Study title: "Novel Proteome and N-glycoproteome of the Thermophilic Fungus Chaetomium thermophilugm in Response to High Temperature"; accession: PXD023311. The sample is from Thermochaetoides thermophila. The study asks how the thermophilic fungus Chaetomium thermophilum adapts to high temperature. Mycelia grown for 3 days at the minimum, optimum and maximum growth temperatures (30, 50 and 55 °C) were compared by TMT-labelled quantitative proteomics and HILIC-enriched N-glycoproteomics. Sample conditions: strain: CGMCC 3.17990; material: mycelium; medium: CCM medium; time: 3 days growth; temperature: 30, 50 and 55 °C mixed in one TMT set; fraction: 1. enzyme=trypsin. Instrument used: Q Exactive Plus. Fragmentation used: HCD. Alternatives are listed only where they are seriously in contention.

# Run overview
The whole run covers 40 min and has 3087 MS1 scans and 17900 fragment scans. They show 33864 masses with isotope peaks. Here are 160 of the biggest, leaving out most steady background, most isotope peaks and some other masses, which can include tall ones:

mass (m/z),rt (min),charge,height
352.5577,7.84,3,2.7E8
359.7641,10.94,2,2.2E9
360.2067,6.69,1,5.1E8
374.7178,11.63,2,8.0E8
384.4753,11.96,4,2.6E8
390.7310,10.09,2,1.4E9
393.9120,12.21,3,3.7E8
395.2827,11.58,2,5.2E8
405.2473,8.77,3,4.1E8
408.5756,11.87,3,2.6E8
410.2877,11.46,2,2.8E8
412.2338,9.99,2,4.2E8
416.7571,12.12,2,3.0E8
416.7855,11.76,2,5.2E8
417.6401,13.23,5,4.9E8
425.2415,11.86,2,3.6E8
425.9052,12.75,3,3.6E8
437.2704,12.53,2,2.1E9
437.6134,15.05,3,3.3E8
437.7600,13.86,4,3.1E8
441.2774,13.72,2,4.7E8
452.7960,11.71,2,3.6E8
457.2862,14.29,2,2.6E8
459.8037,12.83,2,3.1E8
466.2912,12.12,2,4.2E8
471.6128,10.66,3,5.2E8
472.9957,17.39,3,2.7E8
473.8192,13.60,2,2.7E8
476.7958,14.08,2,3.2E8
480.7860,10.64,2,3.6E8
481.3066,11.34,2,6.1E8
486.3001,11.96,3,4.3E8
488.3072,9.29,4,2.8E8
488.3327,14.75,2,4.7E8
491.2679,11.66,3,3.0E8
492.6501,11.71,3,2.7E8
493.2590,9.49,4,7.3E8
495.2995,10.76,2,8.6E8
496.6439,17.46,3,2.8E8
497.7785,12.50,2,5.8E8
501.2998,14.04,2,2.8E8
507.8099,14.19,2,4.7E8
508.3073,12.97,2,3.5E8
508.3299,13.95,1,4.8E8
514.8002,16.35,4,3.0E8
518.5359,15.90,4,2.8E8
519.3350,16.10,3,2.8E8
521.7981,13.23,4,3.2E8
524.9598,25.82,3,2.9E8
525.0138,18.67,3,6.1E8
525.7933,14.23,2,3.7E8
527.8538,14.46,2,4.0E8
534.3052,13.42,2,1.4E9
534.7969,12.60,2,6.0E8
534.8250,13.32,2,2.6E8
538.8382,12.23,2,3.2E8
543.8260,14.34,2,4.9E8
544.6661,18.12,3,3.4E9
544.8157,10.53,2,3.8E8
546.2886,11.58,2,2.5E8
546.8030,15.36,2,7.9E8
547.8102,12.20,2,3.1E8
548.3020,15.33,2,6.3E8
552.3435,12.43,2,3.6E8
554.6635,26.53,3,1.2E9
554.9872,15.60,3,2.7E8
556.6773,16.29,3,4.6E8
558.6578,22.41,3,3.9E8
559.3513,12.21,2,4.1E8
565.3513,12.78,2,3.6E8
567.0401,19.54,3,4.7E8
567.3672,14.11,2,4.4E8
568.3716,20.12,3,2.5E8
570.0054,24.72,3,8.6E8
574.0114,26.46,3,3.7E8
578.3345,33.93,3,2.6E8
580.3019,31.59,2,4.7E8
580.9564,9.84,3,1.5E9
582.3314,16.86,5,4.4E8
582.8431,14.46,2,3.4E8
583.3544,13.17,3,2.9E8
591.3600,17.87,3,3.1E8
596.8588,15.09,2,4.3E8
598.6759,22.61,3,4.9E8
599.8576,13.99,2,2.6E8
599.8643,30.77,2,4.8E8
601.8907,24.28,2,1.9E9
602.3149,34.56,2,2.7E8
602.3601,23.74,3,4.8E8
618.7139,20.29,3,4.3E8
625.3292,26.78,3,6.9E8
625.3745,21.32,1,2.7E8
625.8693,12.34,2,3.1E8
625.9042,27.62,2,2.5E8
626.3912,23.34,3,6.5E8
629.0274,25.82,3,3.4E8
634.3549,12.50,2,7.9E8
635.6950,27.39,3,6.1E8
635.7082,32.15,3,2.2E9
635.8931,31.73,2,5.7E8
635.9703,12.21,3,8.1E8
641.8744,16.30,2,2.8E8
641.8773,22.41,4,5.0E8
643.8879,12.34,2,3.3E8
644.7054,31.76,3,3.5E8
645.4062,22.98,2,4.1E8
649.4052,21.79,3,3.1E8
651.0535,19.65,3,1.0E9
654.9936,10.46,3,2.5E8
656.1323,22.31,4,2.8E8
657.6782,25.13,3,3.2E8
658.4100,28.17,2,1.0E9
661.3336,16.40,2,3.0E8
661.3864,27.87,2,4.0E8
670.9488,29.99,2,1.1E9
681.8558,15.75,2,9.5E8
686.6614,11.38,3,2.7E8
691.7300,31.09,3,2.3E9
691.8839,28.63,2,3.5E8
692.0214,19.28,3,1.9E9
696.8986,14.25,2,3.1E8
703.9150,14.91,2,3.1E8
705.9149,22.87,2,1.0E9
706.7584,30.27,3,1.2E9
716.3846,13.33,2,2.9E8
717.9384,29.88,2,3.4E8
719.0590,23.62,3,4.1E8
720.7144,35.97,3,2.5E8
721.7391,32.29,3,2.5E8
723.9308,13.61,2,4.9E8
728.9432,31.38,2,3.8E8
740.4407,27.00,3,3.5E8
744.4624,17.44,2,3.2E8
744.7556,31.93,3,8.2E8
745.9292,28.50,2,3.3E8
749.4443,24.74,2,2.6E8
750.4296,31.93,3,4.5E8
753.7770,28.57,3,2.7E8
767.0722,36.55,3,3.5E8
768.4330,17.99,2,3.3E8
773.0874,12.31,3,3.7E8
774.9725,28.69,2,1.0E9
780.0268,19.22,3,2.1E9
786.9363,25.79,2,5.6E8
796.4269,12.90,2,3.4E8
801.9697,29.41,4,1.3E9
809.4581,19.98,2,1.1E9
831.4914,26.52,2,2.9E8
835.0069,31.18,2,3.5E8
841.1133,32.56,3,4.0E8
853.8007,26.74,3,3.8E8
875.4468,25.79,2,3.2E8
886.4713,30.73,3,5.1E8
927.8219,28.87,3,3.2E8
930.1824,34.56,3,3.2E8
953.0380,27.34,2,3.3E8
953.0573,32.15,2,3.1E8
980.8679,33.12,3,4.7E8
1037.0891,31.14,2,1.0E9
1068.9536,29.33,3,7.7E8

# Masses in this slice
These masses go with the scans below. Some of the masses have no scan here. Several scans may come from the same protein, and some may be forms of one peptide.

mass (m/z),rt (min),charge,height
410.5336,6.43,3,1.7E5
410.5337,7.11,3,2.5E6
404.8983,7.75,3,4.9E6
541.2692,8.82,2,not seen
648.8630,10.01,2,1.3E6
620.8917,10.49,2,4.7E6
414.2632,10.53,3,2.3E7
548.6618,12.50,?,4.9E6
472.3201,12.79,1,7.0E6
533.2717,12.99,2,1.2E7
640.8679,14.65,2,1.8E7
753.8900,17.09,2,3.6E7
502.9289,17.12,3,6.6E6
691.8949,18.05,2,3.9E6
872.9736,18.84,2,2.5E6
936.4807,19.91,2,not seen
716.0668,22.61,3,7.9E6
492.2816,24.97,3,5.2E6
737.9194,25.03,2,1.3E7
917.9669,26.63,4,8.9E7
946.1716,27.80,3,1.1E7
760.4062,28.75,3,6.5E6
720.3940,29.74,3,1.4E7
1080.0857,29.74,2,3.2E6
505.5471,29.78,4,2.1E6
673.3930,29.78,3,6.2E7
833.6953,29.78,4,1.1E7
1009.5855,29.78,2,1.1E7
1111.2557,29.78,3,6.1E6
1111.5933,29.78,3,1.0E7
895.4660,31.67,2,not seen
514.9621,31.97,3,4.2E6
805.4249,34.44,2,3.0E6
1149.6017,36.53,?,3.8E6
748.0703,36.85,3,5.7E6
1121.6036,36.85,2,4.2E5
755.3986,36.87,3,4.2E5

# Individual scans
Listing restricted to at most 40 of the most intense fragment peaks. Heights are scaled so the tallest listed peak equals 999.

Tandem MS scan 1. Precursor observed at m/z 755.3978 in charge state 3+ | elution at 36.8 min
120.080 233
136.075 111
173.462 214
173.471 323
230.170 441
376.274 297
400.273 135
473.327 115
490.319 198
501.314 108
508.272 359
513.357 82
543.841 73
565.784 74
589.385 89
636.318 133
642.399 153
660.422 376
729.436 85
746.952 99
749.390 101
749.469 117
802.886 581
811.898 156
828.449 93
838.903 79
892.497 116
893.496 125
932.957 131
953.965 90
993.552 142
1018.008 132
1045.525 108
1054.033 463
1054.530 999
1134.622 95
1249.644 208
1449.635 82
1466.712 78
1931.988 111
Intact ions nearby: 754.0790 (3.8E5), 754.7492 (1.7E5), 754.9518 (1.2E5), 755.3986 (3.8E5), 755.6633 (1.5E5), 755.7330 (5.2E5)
Peak identities:
Imm-F 120.08
Imm-Y 136.08
whole tag 230.17
y1+ 376.27
b2+ 400.27
y2+ 490.32
y7++ 508.27
b3+ 513.36
y8++ 565.78
y3+ 589.39
b4+ 642.40
y4+ 660.42
b5+ 729.44
p-H2O+++ 749.39
y12-H2O++ 802.89
y12++ 811.90
b6+ 892.50
b6+ iso1 893.50
y14++ 932.96
b8+ 1134.62
b9+ 1249.64
Proposed sequence: (+229.16)-GILESYLEDFADAVNK(+229.16) with a sodium ion in place of a proton (+21.982 Da) (unlocalised), 90%
From: DUF676 domain-containing protein (CTHT_0042740, G0SAL8, Chaetomium thermophilum)

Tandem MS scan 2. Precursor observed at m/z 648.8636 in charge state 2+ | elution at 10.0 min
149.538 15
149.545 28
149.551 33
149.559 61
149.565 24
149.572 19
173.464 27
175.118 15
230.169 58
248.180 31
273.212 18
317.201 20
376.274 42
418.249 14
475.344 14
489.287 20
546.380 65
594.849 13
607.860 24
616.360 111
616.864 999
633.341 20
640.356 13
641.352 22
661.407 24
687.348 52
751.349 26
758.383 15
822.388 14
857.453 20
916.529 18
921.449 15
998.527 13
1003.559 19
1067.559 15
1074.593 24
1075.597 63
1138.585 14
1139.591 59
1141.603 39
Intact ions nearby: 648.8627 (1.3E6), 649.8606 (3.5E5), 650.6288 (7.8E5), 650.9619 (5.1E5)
Peak identities:
whole tag 230.17
b1+ 317.20
y1+ 376.27
b2+ 418.25
y2+ 475.34
b3+ 489.29
y3+ 546.38
p-CH4SO++ 616.86
p-NH3++ 640.36
y4+ 661.41
b5-CH4SO+ 687.35
b5+ 751.35
b6-CH4SO+ 758.38
b6+ 822.39
b7-CH4SO+ 857.45
y7-CH4SO+ 916.53
b7+ 921.45
Proposed sequence: (+229.16)-STAM(+15.99)DAVK(+229.16), 90%
From: nicotinamidase (CTHT_0055280, G0SBY9, Chaetomium thermophilum)

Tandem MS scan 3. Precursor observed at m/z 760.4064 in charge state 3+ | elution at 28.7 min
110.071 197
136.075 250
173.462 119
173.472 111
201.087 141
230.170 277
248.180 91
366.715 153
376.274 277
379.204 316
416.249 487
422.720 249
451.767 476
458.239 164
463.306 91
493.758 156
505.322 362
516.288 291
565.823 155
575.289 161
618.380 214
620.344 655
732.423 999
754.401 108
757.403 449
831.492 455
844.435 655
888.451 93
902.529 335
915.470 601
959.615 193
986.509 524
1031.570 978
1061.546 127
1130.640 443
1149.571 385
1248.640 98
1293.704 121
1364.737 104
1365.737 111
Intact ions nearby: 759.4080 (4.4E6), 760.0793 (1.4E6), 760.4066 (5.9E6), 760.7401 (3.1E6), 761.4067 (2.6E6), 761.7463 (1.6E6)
Peak identities:
Imm-H 110.07
Imm-Y 136.08
AE internal 201.09
whole tag 230.17
y1+ 376.27
y4++ 379.20
y5++ 422.72
y6++ 458.24
y7++ 493.76
y2+ 505.32
y8++ 575.29
b4+ 618.38
y3+ 620.34
b5+ 732.42
p-H2O+++ 754.40
y4+ 757.40
b6+ 831.49
y5+ 844.44
b7+ 902.53
y6+ 915.47
y7+ 986.51
b8+ 1031.57
b9+ 1130.64
y8+ 1149.57
y9+ 1248.64
b10+ 1293.70
b11+ 1364.74
b11+ iso1 1365.74
Proposed sequence: (+229.16)-AGFLNVAEVYAASHDEK(+229.16), 99%
From: WD40 repeat-containing protein (CTHT_0054880, G0SBV0, Chaetomium thermophilum)

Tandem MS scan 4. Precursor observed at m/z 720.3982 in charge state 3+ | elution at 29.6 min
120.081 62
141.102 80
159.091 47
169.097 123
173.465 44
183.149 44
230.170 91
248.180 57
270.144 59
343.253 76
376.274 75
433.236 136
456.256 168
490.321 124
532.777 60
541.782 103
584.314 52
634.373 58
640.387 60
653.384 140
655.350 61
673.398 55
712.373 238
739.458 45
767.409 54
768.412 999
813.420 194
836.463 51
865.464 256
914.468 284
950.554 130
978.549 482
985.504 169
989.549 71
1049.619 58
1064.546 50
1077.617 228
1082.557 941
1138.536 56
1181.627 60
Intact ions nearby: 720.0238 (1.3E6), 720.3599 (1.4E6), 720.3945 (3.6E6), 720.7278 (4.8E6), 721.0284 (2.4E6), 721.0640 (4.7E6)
Peak identities:
Imm-F 120.08
PA-CO internal 141.10
PA internal 169.10
whole tag 230.17
PAT internal 270.14
b1+ 343.25
y4+ 456.26
b2+ 490.32
y11-H2O++ 532.78
y11++ 541.78
y5+ 584.31
b3+ 653.38
y6+ 655.35
y7+ 712.37
b4+ 768.41
y8+ 813.42
b5+ 865.46
y9+ 914.47
a6+ 950.55
b6+ 978.55
y10+ 985.50
a7+ 1049.62
y11-H2O+ 1064.55
b7+ 1077.62
y11+ 1082.56
y12+ 1181.63
Proposed sequence: (+229.16)-LFYDPIVPATTGAQPSPR, 90%
From: Spermatogenesis-associated protein 20-like TRX domain-containing protein (CTHT_0010970, G0S0R5, Chaetomium thermophilum)

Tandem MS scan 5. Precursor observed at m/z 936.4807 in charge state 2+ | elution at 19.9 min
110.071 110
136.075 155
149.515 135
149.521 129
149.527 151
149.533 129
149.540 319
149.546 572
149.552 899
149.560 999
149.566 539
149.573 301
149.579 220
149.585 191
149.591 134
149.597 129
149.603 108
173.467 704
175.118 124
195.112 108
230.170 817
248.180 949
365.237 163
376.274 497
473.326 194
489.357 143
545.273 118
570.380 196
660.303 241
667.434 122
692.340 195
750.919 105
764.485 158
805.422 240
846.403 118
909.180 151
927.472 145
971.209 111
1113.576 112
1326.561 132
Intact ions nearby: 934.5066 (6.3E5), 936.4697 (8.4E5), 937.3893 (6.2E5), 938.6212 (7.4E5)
Peak identities:
Imm-Y 136.08
whole tag 230.17
y1+ 376.27
b3+ 545.27
b4+ 660.30
b6+ 846.40
p-H2O++ 927.47
y8+ 1113.58
b10+ 1326.56
Proposed sequence: (+229.16)-EGEDVSMYGEAVK(+229.16), 65%
From: Putative sequence-specific DNA binding protein (CTHT_0052380, G0SDN2, Chaetomium thermophilum), if the peptide is right

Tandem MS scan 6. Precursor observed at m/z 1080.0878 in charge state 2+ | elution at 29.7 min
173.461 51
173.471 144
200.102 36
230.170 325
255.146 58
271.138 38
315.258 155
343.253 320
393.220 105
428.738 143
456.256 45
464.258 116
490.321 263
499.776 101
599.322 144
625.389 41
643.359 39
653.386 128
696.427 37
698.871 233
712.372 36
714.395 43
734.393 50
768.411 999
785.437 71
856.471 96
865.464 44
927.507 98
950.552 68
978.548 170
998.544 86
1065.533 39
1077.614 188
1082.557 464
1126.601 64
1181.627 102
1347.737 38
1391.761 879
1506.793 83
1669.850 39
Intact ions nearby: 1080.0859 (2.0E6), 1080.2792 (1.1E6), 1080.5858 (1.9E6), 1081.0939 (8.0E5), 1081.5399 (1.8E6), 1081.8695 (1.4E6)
The same neutral mass as scan 4, in a different charge state and at about the same time. Recurring here: scan 4's b4+, b5+, b6+, b7+, y4+, y7+, y11+ and y12+.
Peak identities:
AQ internal 200.10
whole tag 230.17
y2-NH3+ 255.15
a1+ 315.26
b1+ 343.25
y4+ 456.26
b2+ 490.32
a3+ 625.39
b3+ 653.39
y7+ 712.37
b4+ 768.41
b5+ 865.46
a6+ 950.55
b6+ 978.55
y11-NH3+ 1065.53
b7+ 1077.61
y11+ 1082.56
y12+ 1181.63
y14+ 1391.76
y15+ 1506.79
y16+ 1669.85
Proposed sequence: (+229.16)-LFYDPIVPATTGAQPSPR, 99%
From: Spermatogenesis-associated protein 20-like TRX domain-containing protein (CTHT_0010970, G0S0R5, Chaetomium thermophilum)

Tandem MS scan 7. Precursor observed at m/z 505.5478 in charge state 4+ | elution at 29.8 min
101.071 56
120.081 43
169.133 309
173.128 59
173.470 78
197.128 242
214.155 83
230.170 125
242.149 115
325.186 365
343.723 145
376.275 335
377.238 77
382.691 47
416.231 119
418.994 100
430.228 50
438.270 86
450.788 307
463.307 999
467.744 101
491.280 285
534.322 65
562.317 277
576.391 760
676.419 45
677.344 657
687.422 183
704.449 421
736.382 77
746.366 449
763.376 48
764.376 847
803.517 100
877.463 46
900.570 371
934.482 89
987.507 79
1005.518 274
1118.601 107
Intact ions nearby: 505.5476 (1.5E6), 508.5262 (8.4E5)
Peak identities:
Imm-Q 101.07
Imm-F 120.08
PV-CO internal 169.13
PV internal 197.13
QL-CO internal 214.16
whole tag 230.17
QL internal 242.15
PVQ internal 325.19
y4-H2O++ 343.72
y1+ 376.28
b1+ 377.24
IPVQ internal 438.27
y6++ 450.79
y2+ 463.31
b2+ 491.28
a3+ 534.32
b3+ 562.32
y3+ 576.39
b4+ 677.34
y4-NH3+ 687.42
y4+ 704.45
a5+ 736.38
b5-H2O+ 746.37
b5+ 764.38
y5+ 803.52
b6+ 877.46
y6+ 900.57
b7+ 934.48
b8-H2O+ 987.51
b8+ 1005.52
b9+ 1118.60
Proposed sequence: (+229.16)-FNADSIGAIPVQLSK(+229.16) as its M+1 isotope, 99%
From: Ribosome recycling factor domain-containing protein (CTHT_0057350, G0SCI5, Chaetomium thermophilum)

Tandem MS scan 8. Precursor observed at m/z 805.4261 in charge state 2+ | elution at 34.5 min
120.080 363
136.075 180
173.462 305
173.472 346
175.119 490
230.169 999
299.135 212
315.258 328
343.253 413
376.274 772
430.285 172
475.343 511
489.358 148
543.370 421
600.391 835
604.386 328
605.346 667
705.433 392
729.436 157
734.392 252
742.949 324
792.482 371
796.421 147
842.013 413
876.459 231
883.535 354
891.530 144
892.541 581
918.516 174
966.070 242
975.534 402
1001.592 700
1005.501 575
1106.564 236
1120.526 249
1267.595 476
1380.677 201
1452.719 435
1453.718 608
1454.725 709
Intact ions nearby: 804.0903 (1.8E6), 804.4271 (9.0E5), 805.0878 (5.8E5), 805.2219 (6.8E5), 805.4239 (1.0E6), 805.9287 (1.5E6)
Peak identities:
Imm-F 120.08
y1+ 175.12
whole tag 230.17
a1+ 315.26
b1+ 343.25
b3+ 605.35
b4+ 734.39
p-H2O++ 796.42
y8+ 876.46
b6+ 918.52
b7+ 975.53
y9+ 1005.50
b8+ 1106.56
y10+ 1120.53
y11+ 1267.60
Proposed sequence: (+229.16)-LFDEAIGMLSER, 99%
From: DUF676 domain-containing protein (CTHT_0042740, G0SAL8, Chaetomium thermophilum)

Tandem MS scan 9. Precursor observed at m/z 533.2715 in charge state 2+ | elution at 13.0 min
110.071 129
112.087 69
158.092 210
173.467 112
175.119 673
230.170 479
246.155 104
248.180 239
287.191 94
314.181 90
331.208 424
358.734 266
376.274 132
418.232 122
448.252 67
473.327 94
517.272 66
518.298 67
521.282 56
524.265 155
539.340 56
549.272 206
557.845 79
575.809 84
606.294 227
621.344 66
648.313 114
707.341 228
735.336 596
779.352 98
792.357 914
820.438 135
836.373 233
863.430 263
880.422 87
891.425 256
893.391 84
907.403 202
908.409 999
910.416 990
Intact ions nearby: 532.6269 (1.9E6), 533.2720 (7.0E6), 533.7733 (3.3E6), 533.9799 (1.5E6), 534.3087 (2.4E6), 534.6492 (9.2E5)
Peak identities:
Imm-R-NH3 112.09
y1-NH3+ 158.09
y1+ 175.12
whole tag 230.17
b1+ 287.19
y3-NH3+ 314.18
y3+ 331.21
b2+ 418.23
y5+ 517.27
a3+ 521.28
p-H2O++ 524.27
b3+ 549.27
b4+ 606.29
y6+ 648.31
a5+ 707.34
b5+ 735.34
y7+ 779.35
b6+ 792.36
a7+ 863.43
b7+ 891.43
Proposed sequence: (+229.16)-GMMGEGVR, 99%
From: Uncharacterized protein (CTHT_0011900, G0S106, Chaetomium thermophilum)

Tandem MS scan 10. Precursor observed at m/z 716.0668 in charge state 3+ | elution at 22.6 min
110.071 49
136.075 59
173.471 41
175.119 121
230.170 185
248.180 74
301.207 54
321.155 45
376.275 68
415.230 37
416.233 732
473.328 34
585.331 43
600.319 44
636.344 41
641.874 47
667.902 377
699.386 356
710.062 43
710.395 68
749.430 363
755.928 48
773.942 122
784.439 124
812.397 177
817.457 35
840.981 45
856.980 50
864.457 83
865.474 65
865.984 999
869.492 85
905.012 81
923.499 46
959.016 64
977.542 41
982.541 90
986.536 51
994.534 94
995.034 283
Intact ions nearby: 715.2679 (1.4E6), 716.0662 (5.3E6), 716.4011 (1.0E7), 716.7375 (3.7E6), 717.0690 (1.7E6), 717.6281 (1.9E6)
Peak identities:
Imm-Y 136.08
y1+ 175.12
whole tag 230.17
b1+ 301.21
y2-NH3+ 321.16
b2+ 416.23
b7++ 585.33
b4+ 600.32
y6+ 636.34
b8++ 641.87
y10++ 667.90
b9++ 699.39
p-H2O+++ 710.06
p-NH3+++ 710.40
y7+ 749.43
b10++ 755.93
y12++ 773.94
b11++ 784.44
b6+ 812.40
y13++ 817.46
b12++ 840.98
y14-H2O++ 856.98
y8+ 864.46
y14++ 865.98
b13++ 869.49
b14++ 905.01
y15++ 923.50
y9+ 977.54
b15++ 986.54
Proposed sequence: (+229.16)-ADPSPDK(+229.16)IDLGIGAYR, 99%
From: Aspartate aminotransferase (CTHT_0031520, G0S4M3, Chaetomium thermophilum)

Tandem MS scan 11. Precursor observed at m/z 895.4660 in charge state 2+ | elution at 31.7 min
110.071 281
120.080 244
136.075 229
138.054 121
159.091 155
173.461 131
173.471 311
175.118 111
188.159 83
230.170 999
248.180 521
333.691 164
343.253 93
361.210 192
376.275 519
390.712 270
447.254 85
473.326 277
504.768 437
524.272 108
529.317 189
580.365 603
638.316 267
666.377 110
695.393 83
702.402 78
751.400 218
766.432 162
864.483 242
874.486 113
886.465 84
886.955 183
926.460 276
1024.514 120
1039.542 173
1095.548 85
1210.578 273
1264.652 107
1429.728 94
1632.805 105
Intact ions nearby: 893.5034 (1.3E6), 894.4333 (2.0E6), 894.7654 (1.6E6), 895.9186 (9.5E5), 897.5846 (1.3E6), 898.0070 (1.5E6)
Peak identities:
Imm-F 120.08
Imm-Y 136.08
whole tag 230.17
b1+ 361.21
y1+ 376.28
b2+ 524.27
y3+ 580.37
b3+ 638.32
y4+ 695.39
b4+ 751.40
y5+ 766.43
b5+ 864.48
p-H2O++ 886.47
p-NH3++ 886.96
y6+ 926.46
b6+ 1024.51
y7+ 1039.54
b7+ 1095.55
b8+ 1210.58
y10+ 1429.73
Proposed sequence: (+229.16)-MYNLLC(+57.02)ADGFK(+229.16), 90%
From: WD40 repeat-containing protein (CTHT_0054880, G0SBV0, Chaetomium thermophilum)

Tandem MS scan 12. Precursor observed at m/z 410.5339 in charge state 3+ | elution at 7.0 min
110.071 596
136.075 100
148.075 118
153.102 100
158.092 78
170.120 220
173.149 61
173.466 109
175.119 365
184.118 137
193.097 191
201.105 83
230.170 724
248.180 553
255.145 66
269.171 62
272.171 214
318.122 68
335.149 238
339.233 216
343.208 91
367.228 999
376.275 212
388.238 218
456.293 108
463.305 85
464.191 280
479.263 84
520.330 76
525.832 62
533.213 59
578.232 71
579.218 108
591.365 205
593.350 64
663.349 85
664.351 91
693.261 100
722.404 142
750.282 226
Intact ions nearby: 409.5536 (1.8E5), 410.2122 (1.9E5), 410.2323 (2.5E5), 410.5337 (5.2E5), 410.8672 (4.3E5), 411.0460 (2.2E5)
Peak identities:
Imm-H 110.07
y1-NH3+ 158.09
y1+ 175.12
b1++ 184.12
whole tag 230.17
b3++ 269.17
y2-NH3+ 318.12
y2+ 335.15
a1+ 339.23
b1+ 367.23
y3+ 464.19
y4+ 579.22
y5+ 693.26
y6+ 750.28
Proposed sequence: (+229.16)-HIGNN(+0.98)EC(+57.02)R, 70% / (+229.16)-HIGN(+0.98)NEC(+57.02)R, 30%
Too few site-determining ions to place the modification firmly.
From: Uncharacterized protein (CTHT_0011900, G0S106, Chaetomium thermophilum)

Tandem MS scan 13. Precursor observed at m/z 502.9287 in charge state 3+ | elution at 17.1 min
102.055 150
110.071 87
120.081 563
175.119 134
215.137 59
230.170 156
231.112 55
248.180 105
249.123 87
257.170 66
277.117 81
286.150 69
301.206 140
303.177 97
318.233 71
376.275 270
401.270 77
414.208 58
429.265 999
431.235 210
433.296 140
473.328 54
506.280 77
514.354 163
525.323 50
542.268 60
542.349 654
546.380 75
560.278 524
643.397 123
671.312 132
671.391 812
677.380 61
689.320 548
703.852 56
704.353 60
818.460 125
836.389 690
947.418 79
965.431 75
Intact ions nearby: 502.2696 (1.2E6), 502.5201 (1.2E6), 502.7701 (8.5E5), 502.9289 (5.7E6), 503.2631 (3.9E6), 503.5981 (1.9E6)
Peak identities:
Imm-E 102.06
Imm-F 120.08
y1+ 175.12
whole tag 230.17
EF-CO internal 249.12
EF internal 277.12
y2-NH3+ 286.15
b1+ 301.21
y2+ 303.18
a2+ 401.27
y3-NH3+ 414.21
b2+ 429.27
y3+ 431.24
a3+ 514.35
b3-NH3+ 525.32
y4-H2O+ 542.27
b3+ 542.35
y4+ 560.28
a4+ 643.40
y5-H2O+ 671.31
b4+ 671.39
y5+ 689.32
b5+ 818.46
y6+ 836.39
y7-H2O+ 947.42
y7+ 965.43
Proposed sequence: (+229.16)-AQLEFEEQQR, 99%
From: Uncharacterized protein (CTHT_0011900, G0S106, Chaetomium thermophilum)

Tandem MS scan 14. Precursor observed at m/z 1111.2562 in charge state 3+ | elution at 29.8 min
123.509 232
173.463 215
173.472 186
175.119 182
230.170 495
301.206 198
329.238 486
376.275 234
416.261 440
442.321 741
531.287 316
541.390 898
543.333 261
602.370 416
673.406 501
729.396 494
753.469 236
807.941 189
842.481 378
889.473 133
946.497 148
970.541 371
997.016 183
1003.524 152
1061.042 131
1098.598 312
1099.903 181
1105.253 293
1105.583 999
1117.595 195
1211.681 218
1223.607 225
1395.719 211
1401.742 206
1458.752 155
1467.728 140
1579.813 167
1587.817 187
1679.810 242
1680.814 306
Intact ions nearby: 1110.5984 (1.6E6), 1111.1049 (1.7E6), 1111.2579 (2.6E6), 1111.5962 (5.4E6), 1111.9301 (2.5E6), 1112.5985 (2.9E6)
Peak identities:
y1+ 175.12
whole tag 230.17
b1+ 301.21
y3+ 416.26
y4+ 531.29
b3+ 543.33
b5+ 729.40
y12++ 807.94
b6+ 842.48
y13++ 889.47
y14++ 946.50
b7+ 970.54
y15++ 997.02
y16++ 1061.04
b8+ 1098.60
p-H2O+++ 1105.25
p-NH3+++ 1105.58
b9+ 1211.68
b22++ 1458.75
Proposed sequence: (+229.16)-ALEGELQQLQTNYGQQLANK(+229.16)DDQIR, 99%
From: Uncharacterized protein (CTHT_0011900, G0S106, Chaetomium thermophilum)

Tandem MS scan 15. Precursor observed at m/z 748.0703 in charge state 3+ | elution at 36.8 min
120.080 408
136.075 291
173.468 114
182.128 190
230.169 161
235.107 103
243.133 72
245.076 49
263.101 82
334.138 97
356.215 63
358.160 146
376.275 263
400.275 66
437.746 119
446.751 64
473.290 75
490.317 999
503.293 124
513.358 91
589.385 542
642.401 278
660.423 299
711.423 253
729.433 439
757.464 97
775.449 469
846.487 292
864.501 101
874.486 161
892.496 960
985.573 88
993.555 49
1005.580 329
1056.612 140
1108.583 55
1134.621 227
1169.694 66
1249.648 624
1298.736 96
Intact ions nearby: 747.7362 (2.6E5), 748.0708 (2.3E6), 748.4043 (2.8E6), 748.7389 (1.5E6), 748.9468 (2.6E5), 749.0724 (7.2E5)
Relative to scan 1, the neutral mass is about 21.98 Da lighter. Shared peaks include that scan's b5+, b6+, b8+, b9+, y1+, y2+, y3+ and y4+.
Peak identities:
Imm-F 120.08
Imm-Y 136.08
whole tag 230.17
DF-CO internal 235.11
LE internal 243.13
ED internal 245.08
DF internal 263.10
DFA internal 334.14
ILE internal 356.22
LED internal 358.16
y1+ 376.28
b2+ 400.28
y2-NH3+ 473.29
y2+ 490.32
b3+ 513.36
y3+ 589.39
b4+ 642.40
y4+ 660.42
b5-H2O+ 711.42
b5+ 729.43
y5+ 775.45
y6+ 846.49
a6+ 864.50
b6-H2O+ 874.49
b6+ 892.50
y7+ 993.56
b7+ 1005.58
y8+ 1108.58
b8+ 1134.62
b9+ 1249.65
Proposed sequence: (+229.16)-GILESYLEDFADAVNK(+229.16), 99%
From: DUF676 domain-containing protein (CTHT_0042740, G0SAL8, Chaetomium thermophilum)

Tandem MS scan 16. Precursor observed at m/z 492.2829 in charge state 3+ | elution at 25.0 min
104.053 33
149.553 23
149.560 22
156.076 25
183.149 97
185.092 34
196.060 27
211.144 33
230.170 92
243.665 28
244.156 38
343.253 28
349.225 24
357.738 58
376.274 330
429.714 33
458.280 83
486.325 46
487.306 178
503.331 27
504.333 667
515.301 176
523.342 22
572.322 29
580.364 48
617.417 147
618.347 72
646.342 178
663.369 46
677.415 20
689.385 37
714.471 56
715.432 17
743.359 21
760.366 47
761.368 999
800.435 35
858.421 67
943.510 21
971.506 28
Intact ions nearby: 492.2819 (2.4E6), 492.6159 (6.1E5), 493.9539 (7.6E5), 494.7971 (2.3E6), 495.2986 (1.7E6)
Peak identities:
Imm-M 104.05
PL-CO internal 183.15
PL internal 211.14
whole tag 230.17
y2-NH3++ 244.16
b1+ 343.25
y4-NH3++ 349.23
y4++ 357.74
y1+ 376.27
b2+ 458.28
y2-H2O+ 486.33
a3+ 487.31
y2+ 504.33
b3+ 515.30
y3+ 617.42
a4+ 618.35
b4+ 646.34
y4+ 714.47
b5-H2O+ 743.36
b5+ 761.37
b6+ 858.42
y6-NH3+ 943.51
b7+ 971.51
Proposed sequence: (+229.16)-LDGMDPLQK(+229.16), 99%
From: Uncharacterized protein (CTHT_0011900, G0S106, Chaetomium thermophilum)
Likely interfering peptide: (+229.16)-NIDLDPGFK(+229.16), charge 3, m/z 492.95; its peaks: y2+ 523.34, b3+ 572.32, y3+ 580.36, y4+ 677.42, b5+ 800.44

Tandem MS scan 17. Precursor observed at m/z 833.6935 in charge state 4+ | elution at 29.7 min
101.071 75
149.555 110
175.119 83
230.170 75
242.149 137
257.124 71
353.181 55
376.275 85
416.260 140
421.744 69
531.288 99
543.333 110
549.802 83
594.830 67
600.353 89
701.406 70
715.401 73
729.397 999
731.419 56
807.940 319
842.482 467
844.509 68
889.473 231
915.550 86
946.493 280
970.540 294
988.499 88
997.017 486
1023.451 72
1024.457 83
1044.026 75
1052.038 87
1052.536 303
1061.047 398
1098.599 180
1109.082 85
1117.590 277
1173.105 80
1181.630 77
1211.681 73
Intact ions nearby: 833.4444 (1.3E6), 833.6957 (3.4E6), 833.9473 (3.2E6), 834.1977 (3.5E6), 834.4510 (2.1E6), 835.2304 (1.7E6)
The same neutral mass as scan 14, in a different charge state and at about the same time. The peaks in common include scan 14's y1+, y3+, y4+, y12++, y13++, y14++, y15++ and y16++.
Peak identities:
Imm-Q 101.07
y1+ 175.12
whole tag 230.17
LQ internal 242.15
QQ internal 257.12
y3+ 416.26
y4+ 531.29
b3+ 543.33
y8++ 594.83
b4+ 600.35
a5+ 701.41
y10++ 715.40
b5+ 729.40
y12++ 807.94
b6+ 842.48
y13++ 889.47
y14++ 946.49
b7+ 970.54
y15-NH3++ 988.50
y15++ 997.02
y16-H2O++ 1052.04
y16-NH3++ 1052.54
y16++ 1061.05
b8+ 1098.60
y17-NH3++ 1109.08
y17++ 1117.59
y18-NH3++ 1173.11
b9+ 1211.68
Proposed sequence: (+229.16)-ALEGELQQLQTNYGQQLANK(+229.16)DDQIR, 99%
From: Uncharacterized protein (CTHT_0011900, G0S106, Chaetomium thermophilum)

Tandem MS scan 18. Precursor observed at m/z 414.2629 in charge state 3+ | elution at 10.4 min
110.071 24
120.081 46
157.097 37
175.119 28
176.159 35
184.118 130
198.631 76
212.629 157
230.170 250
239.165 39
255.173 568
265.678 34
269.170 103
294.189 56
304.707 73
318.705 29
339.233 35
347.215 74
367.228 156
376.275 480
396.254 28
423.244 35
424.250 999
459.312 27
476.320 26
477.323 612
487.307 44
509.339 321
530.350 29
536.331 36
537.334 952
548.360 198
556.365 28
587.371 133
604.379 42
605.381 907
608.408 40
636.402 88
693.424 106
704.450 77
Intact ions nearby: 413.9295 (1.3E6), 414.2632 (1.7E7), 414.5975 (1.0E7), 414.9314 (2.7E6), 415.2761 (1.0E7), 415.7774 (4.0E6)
Peak identities:
Imm-H 110.07
VG internal 157.10
b1++ 184.12
b2++ 212.63
whole tag 230.17
y2++ 239.17
y3-H2O++ 265.68
b3++ 269.17
y4-H2O++ 294.19
b4++ 318.71
a1+ 339.23
b5++ 347.22
b1+ 367.23
y1+ 376.28
a2+ 396.25
b2+ 424.25
y2-H2O+ 459.31
y2+ 477.32
a3+ 509.34
y3-H2O+ 530.35
b3+ 537.33
y3+ 548.36
y4-H2O+ 587.37
y4+ 605.38
a4+ 608.41
b4+ 636.40
b5+ 693.42
y5+ 704.45
Proposed sequence: (+229.16)-HGLVGATK(+229.16), 99%
From: Uncharacterized protein (CTHT_0071030, G0SFJ2, Chaetomium thermophilum)

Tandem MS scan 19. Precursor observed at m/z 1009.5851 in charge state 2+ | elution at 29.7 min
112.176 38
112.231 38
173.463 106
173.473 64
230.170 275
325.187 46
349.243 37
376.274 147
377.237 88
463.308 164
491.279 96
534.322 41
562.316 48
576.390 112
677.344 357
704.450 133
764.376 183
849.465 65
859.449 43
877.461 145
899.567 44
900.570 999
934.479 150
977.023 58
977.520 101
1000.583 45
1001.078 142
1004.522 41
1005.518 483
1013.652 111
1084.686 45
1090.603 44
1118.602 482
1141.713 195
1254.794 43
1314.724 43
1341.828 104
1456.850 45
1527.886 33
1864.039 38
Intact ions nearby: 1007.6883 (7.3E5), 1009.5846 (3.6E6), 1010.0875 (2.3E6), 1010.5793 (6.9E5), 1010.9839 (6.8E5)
Peak identities:
whole tag 230.17
PVQ internal 325.19
a1+ 349.24
y1+ 376.27
b1+ 377.24
y2+ 463.31
b2+ 491.28
a3+ 534.32
b3+ 562.32
y3+ 576.39
b4+ 677.34
y4+ 704.45
b5+ 764.38
a6+ 849.47
b6-H2O+ 859.45
b6+ 877.46
y6+ 900.57
b7+ 934.48
a8+ 977.52
p-H2O++ 1000.58
p-NH3++ 1001.08
b8+ 1005.52
y7+ 1013.65
y8+ 1084.69
a9+ 1090.60
b9+ 1118.60
y9+ 1141.71
y10+ 1254.79
b11+ 1314.72
y11+ 1341.83
y12+ 1456.85
y13+ 1527.89
Proposed sequence: (+229.16)-FNADSIGAIPVQLSK(+229.16), 99%
From: Ribosome recycling factor domain-containing protein (CTHT_0057350, G0SCI5, Chaetomium thermophilum)

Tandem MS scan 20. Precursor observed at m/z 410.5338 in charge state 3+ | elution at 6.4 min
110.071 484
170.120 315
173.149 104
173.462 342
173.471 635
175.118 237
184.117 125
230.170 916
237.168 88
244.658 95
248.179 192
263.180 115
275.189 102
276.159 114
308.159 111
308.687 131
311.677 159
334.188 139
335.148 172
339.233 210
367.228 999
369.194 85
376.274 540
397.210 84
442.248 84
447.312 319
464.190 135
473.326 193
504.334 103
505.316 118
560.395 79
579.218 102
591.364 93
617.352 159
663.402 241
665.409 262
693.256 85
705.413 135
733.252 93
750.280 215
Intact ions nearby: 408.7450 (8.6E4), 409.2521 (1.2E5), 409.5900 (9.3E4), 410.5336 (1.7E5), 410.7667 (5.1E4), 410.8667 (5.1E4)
Peak identities:
Imm-H 110.07
y1+ 175.12
b1++ 184.12
whole tag 230.17
y2+ 335.15
a1+ 339.23
b1+ 367.23
y3+ 464.19
y4+ 579.22
y5+ 693.26
y6-NH3+ 733.25
y6+ 750.28
Proposed sequence: (+229.16)-HIGNN(+0.98)EC(+57.02)R, 98%
From: Uncharacterized protein (CTHT_0011900, G0S106, Chaetomium thermophilum)

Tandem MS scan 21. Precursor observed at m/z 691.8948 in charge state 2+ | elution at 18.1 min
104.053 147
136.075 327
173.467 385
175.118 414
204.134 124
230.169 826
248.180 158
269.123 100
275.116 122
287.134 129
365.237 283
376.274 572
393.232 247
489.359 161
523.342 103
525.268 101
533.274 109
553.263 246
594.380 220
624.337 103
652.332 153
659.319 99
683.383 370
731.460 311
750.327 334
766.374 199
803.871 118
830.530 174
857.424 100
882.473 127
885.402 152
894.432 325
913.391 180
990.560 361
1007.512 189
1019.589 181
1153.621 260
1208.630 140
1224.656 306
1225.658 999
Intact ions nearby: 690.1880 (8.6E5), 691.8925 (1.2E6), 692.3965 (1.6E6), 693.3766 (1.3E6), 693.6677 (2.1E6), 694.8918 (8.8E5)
Peak identities:
Imm-Y 136.08
whole tag 230.17
a1+ 365.24
y1+ 376.27
b1+ 393.23
y2+ 489.36
a2+ 525.27
b2+ 553.26
a3+ 624.34
b3+ 652.33
p-NH3++ 683.38
y4+ 731.46
b4+ 766.37
y5+ 830.53
b5+ 894.43
y6+ 990.56
b6+ 1007.51
Proposed sequence: (+229.16)-YC(+57.02)VNQLK(+229.16), 99%
From: Uncharacterized protein (CTHT_0071690, G0SFQ1, Chaetomium thermophilum)

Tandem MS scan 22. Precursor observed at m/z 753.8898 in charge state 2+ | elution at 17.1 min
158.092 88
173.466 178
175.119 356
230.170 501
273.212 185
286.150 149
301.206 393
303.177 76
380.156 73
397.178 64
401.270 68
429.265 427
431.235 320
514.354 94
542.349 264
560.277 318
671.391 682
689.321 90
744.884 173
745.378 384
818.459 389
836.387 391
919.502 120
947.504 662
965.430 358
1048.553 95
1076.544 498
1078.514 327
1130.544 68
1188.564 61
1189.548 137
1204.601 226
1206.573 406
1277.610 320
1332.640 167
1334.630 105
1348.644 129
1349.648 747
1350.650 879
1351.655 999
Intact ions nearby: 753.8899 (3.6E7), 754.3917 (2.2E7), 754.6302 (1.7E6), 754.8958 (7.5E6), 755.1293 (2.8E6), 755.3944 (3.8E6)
The same neutral mass as scan 13, at another charge and at about the same time. The peaks in common include scan 13's b5+, y1+, y2+, y3+, y4+, y5+, y6+ and y7+.
Peak identities:
y1-NH3+ 158.09
y1+ 175.12
whole tag 230.17
a1+ 273.21
y2-NH3+ 286.15
b1+ 301.21
y2+ 303.18
a2+ 401.27
b2+ 429.27
y3+ 431.24
a3+ 514.35
b3+ 542.35
y4+ 560.28
b4+ 671.39
y5+ 689.32
p-H2O++ 744.88
p-NH3++ 745.38
b5+ 818.46
y6+ 836.39
a6+ 919.50
b6+ 947.50
y7+ 965.43
a7+ 1048.55
b7+ 1076.54
y8+ 1078.51
y9-H2O+ 1188.56
y9-NH3+ 1189.55
b8+ 1204.60
y9+ 1206.57
Proposed sequence: (+229.16)-AQLEFEEQQR, 99%
From: Uncharacterized protein (CTHT_0011900, G0S106, Chaetomium thermophilum)

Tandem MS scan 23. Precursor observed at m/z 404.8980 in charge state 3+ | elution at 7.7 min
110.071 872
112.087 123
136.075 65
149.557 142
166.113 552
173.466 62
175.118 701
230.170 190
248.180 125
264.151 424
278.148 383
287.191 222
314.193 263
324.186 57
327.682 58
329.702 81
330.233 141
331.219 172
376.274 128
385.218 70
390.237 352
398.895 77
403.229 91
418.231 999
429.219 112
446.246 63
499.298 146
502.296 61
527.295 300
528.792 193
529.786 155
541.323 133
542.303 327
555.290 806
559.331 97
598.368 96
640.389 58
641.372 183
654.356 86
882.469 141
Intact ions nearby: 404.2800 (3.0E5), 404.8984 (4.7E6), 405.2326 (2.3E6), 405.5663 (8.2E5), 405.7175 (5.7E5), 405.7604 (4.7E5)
Peak identities:
Imm-H 110.07
Imm-R-NH3 112.09
y2++ 166.11
y1+ 175.12
whole tag 230.17
b3++ 278.15
b1+ 287.19
y2-NH3+ 314.19
b4++ 327.68
y5++ 329.70
y2+ 331.22
IDR internal 385.22
a2+ 390.24
p-H2O+++ 398.90
b2+ 418.23
y3-NH3+ 429.22
y3+ 446.25
a3+ 527.30
y4-H2O+ 541.32
y4-NH3+ 542.30
b3+ 555.29
y4+ 559.33
y5-H2O+ 640.39
y5-NH3+ 641.37
b4+ 654.36
b6+ 882.47
Proposed sequence: (+229.16)-GMHVIDRR, 99%
From: Inosine/uridine-preferring nucleoside hydrolase domain-containing protein (CTHT_0060110, G0SEY2, Chaetomium thermophilum)

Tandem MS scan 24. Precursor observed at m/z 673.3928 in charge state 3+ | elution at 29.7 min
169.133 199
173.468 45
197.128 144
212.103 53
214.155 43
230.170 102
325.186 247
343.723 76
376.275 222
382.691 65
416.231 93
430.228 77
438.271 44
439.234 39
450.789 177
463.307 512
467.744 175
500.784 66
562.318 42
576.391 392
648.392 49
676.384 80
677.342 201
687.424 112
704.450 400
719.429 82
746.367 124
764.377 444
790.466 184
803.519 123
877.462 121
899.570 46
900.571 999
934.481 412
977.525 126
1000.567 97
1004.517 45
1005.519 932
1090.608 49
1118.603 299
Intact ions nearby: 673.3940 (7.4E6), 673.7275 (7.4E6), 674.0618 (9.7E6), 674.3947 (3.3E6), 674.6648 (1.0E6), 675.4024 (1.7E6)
The same neutral mass as scan 19, at another charge and at about the same time. Shared peaks include scan 19's b7+, b8+, b9+, y1+, y2+, y3+, y4+ and y6+.
Peak identities:
PV-CO internal 169.13
PV internal 197.13
whole tag 230.17
PVQ internal 325.19
y4-H2O++ 343.72
y1+ 376.28
IPVQ internal 438.27
y6++ 450.79
y2+ 463.31
b3+ 562.32
y3+ 576.39
b4+ 677.34
y4-NH3+ 687.42
y4+ 704.45
b5-H2O+ 746.37
b5+ 764.38
y5+ 803.52
b6+ 877.46
y6+ 900.57
b7+ 934.48
a8+ 977.53
b8+ 1005.52
a9+ 1090.61
b9+ 1118.60
Proposed sequence: (+229.16)-FNADSIGAIPVQLSK(+229.16), 99%
From: Ribosome recycling factor domain-containing protein (CTHT_0057350, G0SCI5, Chaetomium thermophilum)

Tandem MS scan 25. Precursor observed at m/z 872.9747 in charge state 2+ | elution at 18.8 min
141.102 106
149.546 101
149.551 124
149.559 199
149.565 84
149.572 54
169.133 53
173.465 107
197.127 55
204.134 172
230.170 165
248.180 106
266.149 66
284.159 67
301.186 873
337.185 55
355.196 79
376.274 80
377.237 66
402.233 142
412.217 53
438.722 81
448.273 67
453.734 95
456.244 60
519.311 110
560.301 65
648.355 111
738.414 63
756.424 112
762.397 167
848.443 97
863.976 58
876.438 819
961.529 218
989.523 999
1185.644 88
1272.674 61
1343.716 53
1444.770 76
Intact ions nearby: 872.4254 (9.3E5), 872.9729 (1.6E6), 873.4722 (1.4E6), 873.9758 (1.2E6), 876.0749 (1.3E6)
Peak identities: -
Proposed sequence: no confident match

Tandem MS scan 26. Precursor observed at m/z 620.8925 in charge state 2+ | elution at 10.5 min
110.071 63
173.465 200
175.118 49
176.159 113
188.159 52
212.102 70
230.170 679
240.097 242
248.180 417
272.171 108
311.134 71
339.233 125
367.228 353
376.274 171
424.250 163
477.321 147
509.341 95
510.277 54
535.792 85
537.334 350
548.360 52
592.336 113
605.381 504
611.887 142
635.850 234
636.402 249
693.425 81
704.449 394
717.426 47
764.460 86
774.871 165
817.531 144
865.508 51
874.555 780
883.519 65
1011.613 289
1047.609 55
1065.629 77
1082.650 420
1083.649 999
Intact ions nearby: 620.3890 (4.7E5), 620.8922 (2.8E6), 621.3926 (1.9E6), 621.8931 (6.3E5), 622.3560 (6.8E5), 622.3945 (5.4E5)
Same neutral mass as scan 18, in a different charge state and at about the same time. Recurring here: that scan's b3+, b4+, b5+, y1+, y2+, y3+, y4+ and y5+.
Peak identities:
Imm-H 110.07
whole tag 230.17
a1+ 339.23
b1+ 367.23
y1+ 376.27
b2+ 424.25
y2+ 477.32
a3+ 509.34
b3+ 537.33
y3+ 548.36
y4+ 605.38
p-H2O++ 611.89
b4+ 636.40
b5+ 693.43
y5+ 704.45
b6+ 764.46
y6+ 817.53
b7+ 865.51
y7+ 874.56
Proposed sequence: (+229.16)-HGLVGATK(+229.16), 99%
From: Uncharacterized protein (CTHT_0071030, G0SFJ2, Chaetomium thermophilum)

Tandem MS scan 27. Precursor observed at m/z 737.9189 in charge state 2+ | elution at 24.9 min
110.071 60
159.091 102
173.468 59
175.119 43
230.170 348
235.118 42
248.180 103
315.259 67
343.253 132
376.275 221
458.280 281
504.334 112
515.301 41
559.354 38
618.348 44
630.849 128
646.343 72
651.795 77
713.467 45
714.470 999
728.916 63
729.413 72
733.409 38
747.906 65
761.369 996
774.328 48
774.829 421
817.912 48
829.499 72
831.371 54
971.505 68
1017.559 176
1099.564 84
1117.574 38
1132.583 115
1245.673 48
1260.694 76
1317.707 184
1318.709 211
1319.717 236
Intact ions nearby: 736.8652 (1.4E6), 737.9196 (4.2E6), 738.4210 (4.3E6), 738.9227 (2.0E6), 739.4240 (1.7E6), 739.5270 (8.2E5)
Same neutral mass as scan 16, in a different charge state and at about the same time. Recurring here: scan 16's b2+, b3+, b4+, b5+, b7+, y1+, y2+ and y4+.
Peak identities:
whole tag 230.17
a1+ 315.26
b1+ 343.25
y1+ 376.28
b2+ 458.28
y2+ 504.33
b3+ 515.30
a4+ 618.35
b4+ 646.34
y4+ 714.47
p-H2O++ 728.92
p-NH3++ 729.41
b5+ 761.37
y5+ 829.50
b7+ 971.51
y7+ 1017.56
b8+ 1099.56
y8+ 1132.58
Proposed sequence: (+229.16)-LDGMDPLQK(+229.16), 99%
From: Uncharacterized protein (CTHT_0011900, G0S106, Chaetomium thermophilum)

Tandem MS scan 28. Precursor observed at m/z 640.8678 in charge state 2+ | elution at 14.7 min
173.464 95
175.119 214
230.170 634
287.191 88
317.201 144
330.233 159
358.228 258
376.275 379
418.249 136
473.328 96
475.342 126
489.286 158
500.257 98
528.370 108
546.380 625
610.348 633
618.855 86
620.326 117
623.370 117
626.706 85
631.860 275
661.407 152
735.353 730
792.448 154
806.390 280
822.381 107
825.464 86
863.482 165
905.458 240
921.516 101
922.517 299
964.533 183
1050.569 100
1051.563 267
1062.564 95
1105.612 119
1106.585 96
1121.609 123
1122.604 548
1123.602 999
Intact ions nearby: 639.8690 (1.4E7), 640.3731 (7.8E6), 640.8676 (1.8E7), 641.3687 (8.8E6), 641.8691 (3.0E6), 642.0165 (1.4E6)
Compared with scan 2, the neutral mass is about 15.99 Da lighter. Recurring here: that scan's b1+, b2+, b3+, y1+, y2+, y3+ and y4+. Shifted by that mass: scan 2's b5+ to 735.35, b6+ to 806.39, b7+ to 905.46.
Peak identities:
whole tag 230.17
b1+ 317.20
y1+ 376.28
b2+ 418.25
y2+ 475.34
b3+ 489.29
y3-H2O+ 528.37
y3+ 546.38
b4+ 620.33
p-H2O++ 631.86
y4+ 661.41
b5+ 735.35
y5+ 792.45
b6+ 806.39
y6+ 863.48
b7+ 905.46
y7+ 964.53
Proposed sequence: (+229.16)-STAMDAVK(+229.16), 99%
From: nicotinamidase (CTHT_0055280, G0SBY9, Chaetomium thermophilum)

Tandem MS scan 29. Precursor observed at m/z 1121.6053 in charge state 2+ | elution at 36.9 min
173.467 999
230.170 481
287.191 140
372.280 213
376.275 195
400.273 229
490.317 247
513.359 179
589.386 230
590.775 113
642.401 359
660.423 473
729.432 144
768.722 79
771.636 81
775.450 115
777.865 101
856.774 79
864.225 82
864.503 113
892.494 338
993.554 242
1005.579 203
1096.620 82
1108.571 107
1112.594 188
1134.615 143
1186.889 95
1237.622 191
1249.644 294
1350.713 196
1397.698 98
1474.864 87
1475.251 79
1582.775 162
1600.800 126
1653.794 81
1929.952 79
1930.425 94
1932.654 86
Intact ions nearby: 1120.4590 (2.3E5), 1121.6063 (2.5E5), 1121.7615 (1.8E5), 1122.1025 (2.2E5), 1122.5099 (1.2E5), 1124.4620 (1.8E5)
The same neutral mass as scan 15, in a different charge state and at about the same time. Recurring here: scan 15's b9+, y1+, y2+, y3+, y4+, y5+, y7+ and y8+.
Peak identities:
whole tag 230.17
b1+ 287.19
a2+ 372.28
y1+ 376.28
b2+ 400.27
y2+ 490.32
b3+ 513.36
y3+ 589.39
b4+ 642.40
y4+ 660.42
b5+ 729.43
y5+ 775.45
a6+ 864.50
b6+ 892.49
y7+ 993.55
b7+ 1005.58
y8+ 1108.57
p-H2O++ 1112.59
b8+ 1134.62
y9+ 1237.62
b9+ 1249.64
y10+ 1350.71
b12+ 1582.78
y12+ 1600.80
Proposed sequence: (+229.16)-GILESYLEDFADAVNK(+229.16), 99%
From: DUF676 domain-containing protein (CTHT_0042740, G0SAL8, Chaetomium thermophilum)

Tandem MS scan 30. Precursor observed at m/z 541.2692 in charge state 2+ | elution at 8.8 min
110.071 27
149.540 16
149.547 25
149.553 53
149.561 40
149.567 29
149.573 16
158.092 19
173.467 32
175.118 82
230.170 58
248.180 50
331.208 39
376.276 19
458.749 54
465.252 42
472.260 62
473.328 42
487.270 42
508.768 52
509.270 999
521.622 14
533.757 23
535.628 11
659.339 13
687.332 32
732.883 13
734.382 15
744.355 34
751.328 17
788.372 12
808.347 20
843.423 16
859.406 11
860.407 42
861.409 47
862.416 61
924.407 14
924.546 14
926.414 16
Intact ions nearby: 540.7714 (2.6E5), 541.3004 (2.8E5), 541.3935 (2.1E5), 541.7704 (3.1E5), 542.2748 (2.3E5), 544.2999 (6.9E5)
Peak identities:
y1-NH3+ 158.09
y1+ 175.12
whole tag 230.17
y3+ 331.21
p-CH4SO++ 509.27
b5-CH4SO+ 687.33
b6-CH4SO+ 744.36
b5+ 751.33
b6+ 808.35
b7-CH4SO+ 843.42
Proposed sequence: (+229.16)-GMM(+15.99)GEGVR, 50% / (+229.16)-GM(+15.99)MGEGVR, 40%
Too few site-determining ions to place the modification firmly.
From: Uncharacterized protein (CTHT_0011900, G0S106, Chaetomium thermophilum)

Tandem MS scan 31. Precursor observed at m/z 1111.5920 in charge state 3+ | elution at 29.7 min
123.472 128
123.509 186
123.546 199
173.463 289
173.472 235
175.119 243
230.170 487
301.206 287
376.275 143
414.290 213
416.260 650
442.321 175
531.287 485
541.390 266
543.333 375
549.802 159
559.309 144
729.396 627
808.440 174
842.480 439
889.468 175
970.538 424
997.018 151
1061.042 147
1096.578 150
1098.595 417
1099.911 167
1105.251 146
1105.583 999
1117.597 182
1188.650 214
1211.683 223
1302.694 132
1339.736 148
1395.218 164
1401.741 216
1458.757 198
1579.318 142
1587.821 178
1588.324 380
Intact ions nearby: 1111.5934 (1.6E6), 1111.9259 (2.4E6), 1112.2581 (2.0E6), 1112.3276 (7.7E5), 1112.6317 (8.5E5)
Peak identities:
y1+ 175.12
whole tag 230.17
b1+ 301.21
b2+ 414.29
y3+ 416.26
y4+ 531.29
b3+ 543.33
y7++ 559.31
b5+ 729.40
b6+ 842.48
y13++ 889.47
b7+ 970.54
y15++ 997.02
y16++ 1061.04
b8+ 1098.60
p-H2O+++ 1105.25
p-NH3+++ 1105.58
y8+ 1188.65
b9+ 1211.68
b10+ 1339.74
y22++ 1395.22
b22++ 1458.76
b24++ 1579.32
Proposed sequence: (+229.16)-ALEGELQQLQTNYGQQLANK(+229.16)DDQIR as its M+1 isotope, 99%
From: Uncharacterized protein (CTHT_0011900, G0S106, Chaetomium thermophilum)

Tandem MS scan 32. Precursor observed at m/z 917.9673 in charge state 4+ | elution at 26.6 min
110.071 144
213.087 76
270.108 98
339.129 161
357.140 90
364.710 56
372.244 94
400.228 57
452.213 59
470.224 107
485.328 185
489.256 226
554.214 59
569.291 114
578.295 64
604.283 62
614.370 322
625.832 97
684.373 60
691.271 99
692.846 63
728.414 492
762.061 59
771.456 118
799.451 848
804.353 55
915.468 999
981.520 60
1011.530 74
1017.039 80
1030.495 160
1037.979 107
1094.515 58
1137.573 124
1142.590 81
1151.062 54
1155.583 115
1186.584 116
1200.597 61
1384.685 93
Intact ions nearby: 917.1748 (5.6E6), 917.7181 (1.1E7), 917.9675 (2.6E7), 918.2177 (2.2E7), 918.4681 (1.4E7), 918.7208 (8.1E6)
Peak identities:
Imm-H 110.07
PD internal 213.09
PDG internal 270.11
PDGS internal 357.14
b2+ 372.24
PDGSI internal 470.22
b3+ 485.33
y3+ 489.26
PDGSIV internal 569.29
y4+ 604.28
b4+ 614.37
y12++ 692.85
b5+ 728.41
b20+++ 762.06
a6+ 771.46
b6+ 799.45
y7+ 915.47
b17++ 981.52
b8+ 1011.53
b18++ 1017.04
y8+ 1030.50
y18++ 1037.98
y19++ 1094.52
b10-H2O+ 1137.57
b20++ 1142.59
y20++ 1151.06
b10+ 1155.58
y10+ 1186.58
y21++ 1200.60
y12+ 1384.69
Proposed sequence: (+229.16)-AALENAPDGSIVLLHAC(+57.02)AHNPTGVDPTLDQWR as its M+1 isotope, 99%
From: Aspartate aminotransferase (CTHT_0031520, G0S4M3, Chaetomium thermophilum)

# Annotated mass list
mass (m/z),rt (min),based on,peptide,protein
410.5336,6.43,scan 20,(+229.16)-HIGNN(+0.98)EC(+57.02)R,Uncharacterized protein (G0S106)
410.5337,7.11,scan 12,(+229.16)-HIGNN(+0.98)EC(+57.02)R (site uncertain),Uncharacterized protein (G0S106)
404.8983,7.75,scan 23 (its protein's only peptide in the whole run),(+229.16)-GMHVIDRR,Inosine/uridine-preferring nucleoside hydrolase domain-containing protein (G0SEY2) (rests on one peptide)
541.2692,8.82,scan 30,(+229.16)-GMM(+15.99)GEGVR (site uncertain),Uncharacterized protein (G0S106)
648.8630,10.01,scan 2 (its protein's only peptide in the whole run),(+229.16)-STAM(+15.99)DAVK(+229.16),nicotinamidase (G0SBY9) (rests on one peptide)
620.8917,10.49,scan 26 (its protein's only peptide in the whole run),(+229.16)-HGLVGATK(+229.16),Uncharacterized protein (G0SFJ2) (rests on one peptide)
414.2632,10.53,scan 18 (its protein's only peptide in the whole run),(+229.16)-HGLVGATK(+229.16),Uncharacterized protein (G0SFJ2) (rests on one peptide)
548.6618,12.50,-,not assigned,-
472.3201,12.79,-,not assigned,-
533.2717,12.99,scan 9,(+229.16)-GMMGEGVR,Uncharacterized protein (G0S106)
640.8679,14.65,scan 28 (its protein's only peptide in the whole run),(+229.16)-STAMDAVK(+229.16),nicotinamidase (G0SBY9) (rests on one peptide)
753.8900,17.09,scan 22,(+229.16)-AQLEFEEQQR,Uncharacterized protein (G0S106)
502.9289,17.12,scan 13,(+229.16)-AQLEFEEQQR,Uncharacterized protein (G0S106)
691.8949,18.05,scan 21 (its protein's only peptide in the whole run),(+229.16)-YC(+57.02)VNQLK(+229.16),Uncharacterized protein (G0SFQ1) (rests on one peptide)
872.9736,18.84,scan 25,not assigned,-
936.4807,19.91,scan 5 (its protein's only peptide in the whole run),(+229.16)-EGEDVSMYGEAVK(+229.16) (uncertain),"Putative sequence-specific DNA binding protein (G0SDN2), if the peptide is right (rests on one peptide)"
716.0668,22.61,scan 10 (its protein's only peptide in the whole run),(+229.16)-ADPSPDK(+229.16)IDLGIGAYR,Aspartate aminotransferase (G0S4M3) (rests on one peptide)
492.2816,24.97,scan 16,(+229.16)-LDGMDPLQK(+229.16),Uncharacterized protein (G0S106)
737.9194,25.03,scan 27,(+229.16)-LDGMDPLQK(+229.16),Uncharacterized protein (G0S106)
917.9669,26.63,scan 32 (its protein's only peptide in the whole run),(+229.16)-AALENAPDGSIVLLHAC(+57.02)AHNPTGVDPTLDQWR as its M+1 isotope,Aspartate aminotransferase (G0S4M3) (rests on one peptide)
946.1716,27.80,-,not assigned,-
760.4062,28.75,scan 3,(+229.16)-AGFLNVAEVYAASHDEK(+229.16),WD40 repeat-containing protein (G0SBV0)
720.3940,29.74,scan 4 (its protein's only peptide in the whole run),(+229.16)-LFYDPIVPATTGAQPSPR,Spermatogenesis-associated protein 20-like TRX domain-containing protein (G0S0R5) (rests on one peptide)
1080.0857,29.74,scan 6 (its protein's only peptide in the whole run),(+229.16)-LFYDPIVPATTGAQPSPR,Spermatogenesis-associated protein 20-like TRX domain-containing protein (G0S0R5) (rests on one peptide)
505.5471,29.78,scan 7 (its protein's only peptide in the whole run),(+229.16)-FNADSIGAIPVQLSK(+229.16) as its M+1 isotope,Ribosome recycling factor domain-containing protein (G0SCI5) (rests on one peptide)
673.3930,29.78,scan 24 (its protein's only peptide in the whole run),(+229.16)-FNADSIGAIPVQLSK(+229.16),Ribosome recycling factor domain-containing protein (G0SCI5) (rests on one peptide)
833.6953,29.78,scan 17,(+229.16)-ALEGELQQLQTNYGQQLANK(+229.16)DDQIR,Uncharacterized protein (G0S106)
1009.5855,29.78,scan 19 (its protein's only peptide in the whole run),(+229.16)-FNADSIGAIPVQLSK(+229.16),Ribosome recycling factor domain-containing protein (G0SCI5) (rests on one peptide)
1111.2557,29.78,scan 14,(+229.16)-ALEGELQQLQTNYGQQLANK(+229.16)DDQIR,Uncharacterized protein (G0S106)
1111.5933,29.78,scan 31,(+229.16)-ALEGELQQLQTNYGQQLANK(+229.16)DDQIR as its M+1 isotope,Uncharacterized protein (G0S106)
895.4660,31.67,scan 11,(+229.16)-MYNLLC(+57.02)ADGFK(+229.16),WD40 repeat-containing protein (G0SBV0)
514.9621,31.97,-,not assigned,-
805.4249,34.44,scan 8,(+229.16)-LFDEAIGMLSER,DUF676 domain-containing protein (G0SAL8)
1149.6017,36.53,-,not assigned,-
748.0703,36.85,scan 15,(+229.16)-GILESYLEDFADAVNK(+229.16),DUF676 domain-containing protein (G0SAL8)
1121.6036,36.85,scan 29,(+229.16)-GILESYLEDFADAVNK(+229.16),DUF676 domain-containing protein (G0SAL8)
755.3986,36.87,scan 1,"(+229.16)-GILESYLEDFADAVNK(+229.16) and a sodium ion in place of a proton (+21.982 Da), position not fixed by the fragments",DUF676 domain-containing protein (G0SAL8)

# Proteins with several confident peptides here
- Scans 1, 8, 15 and 29: 2 peptides of DUF676 domain-containing protein (CTHT_0042740, G0SAL8, Chaetomium thermophilum). These scans cover residues 353-368 and 913-924 of its 1242 residues.
- Scans 3 and 11: 2 peptides of WD40 repeat-containing protein (CTHT_0054880, G0SBV0, Chaetomium thermophilum). These scans cover residues 1-11 and 171-187 of its 304 residues.
- Scans 9, 12, 13, 14, 16, 17, 20, 22, 27, 30 and 31: 5 peptides of Uncharacterized protein (CTHT_0011900, G0S106, Chaetomium thermophilum). These scans cover residues 103-110, 184-191, 345-354, 410-434 and 770-778 of its 1050 residues.
- Scans 10 and 32: 2 peptides of Aspartate aminotransferase (CTHT_0031520, G0S4M3, Chaetomium thermophilum). These scans cover residues 63-78 and 210-241 of its 450 residues.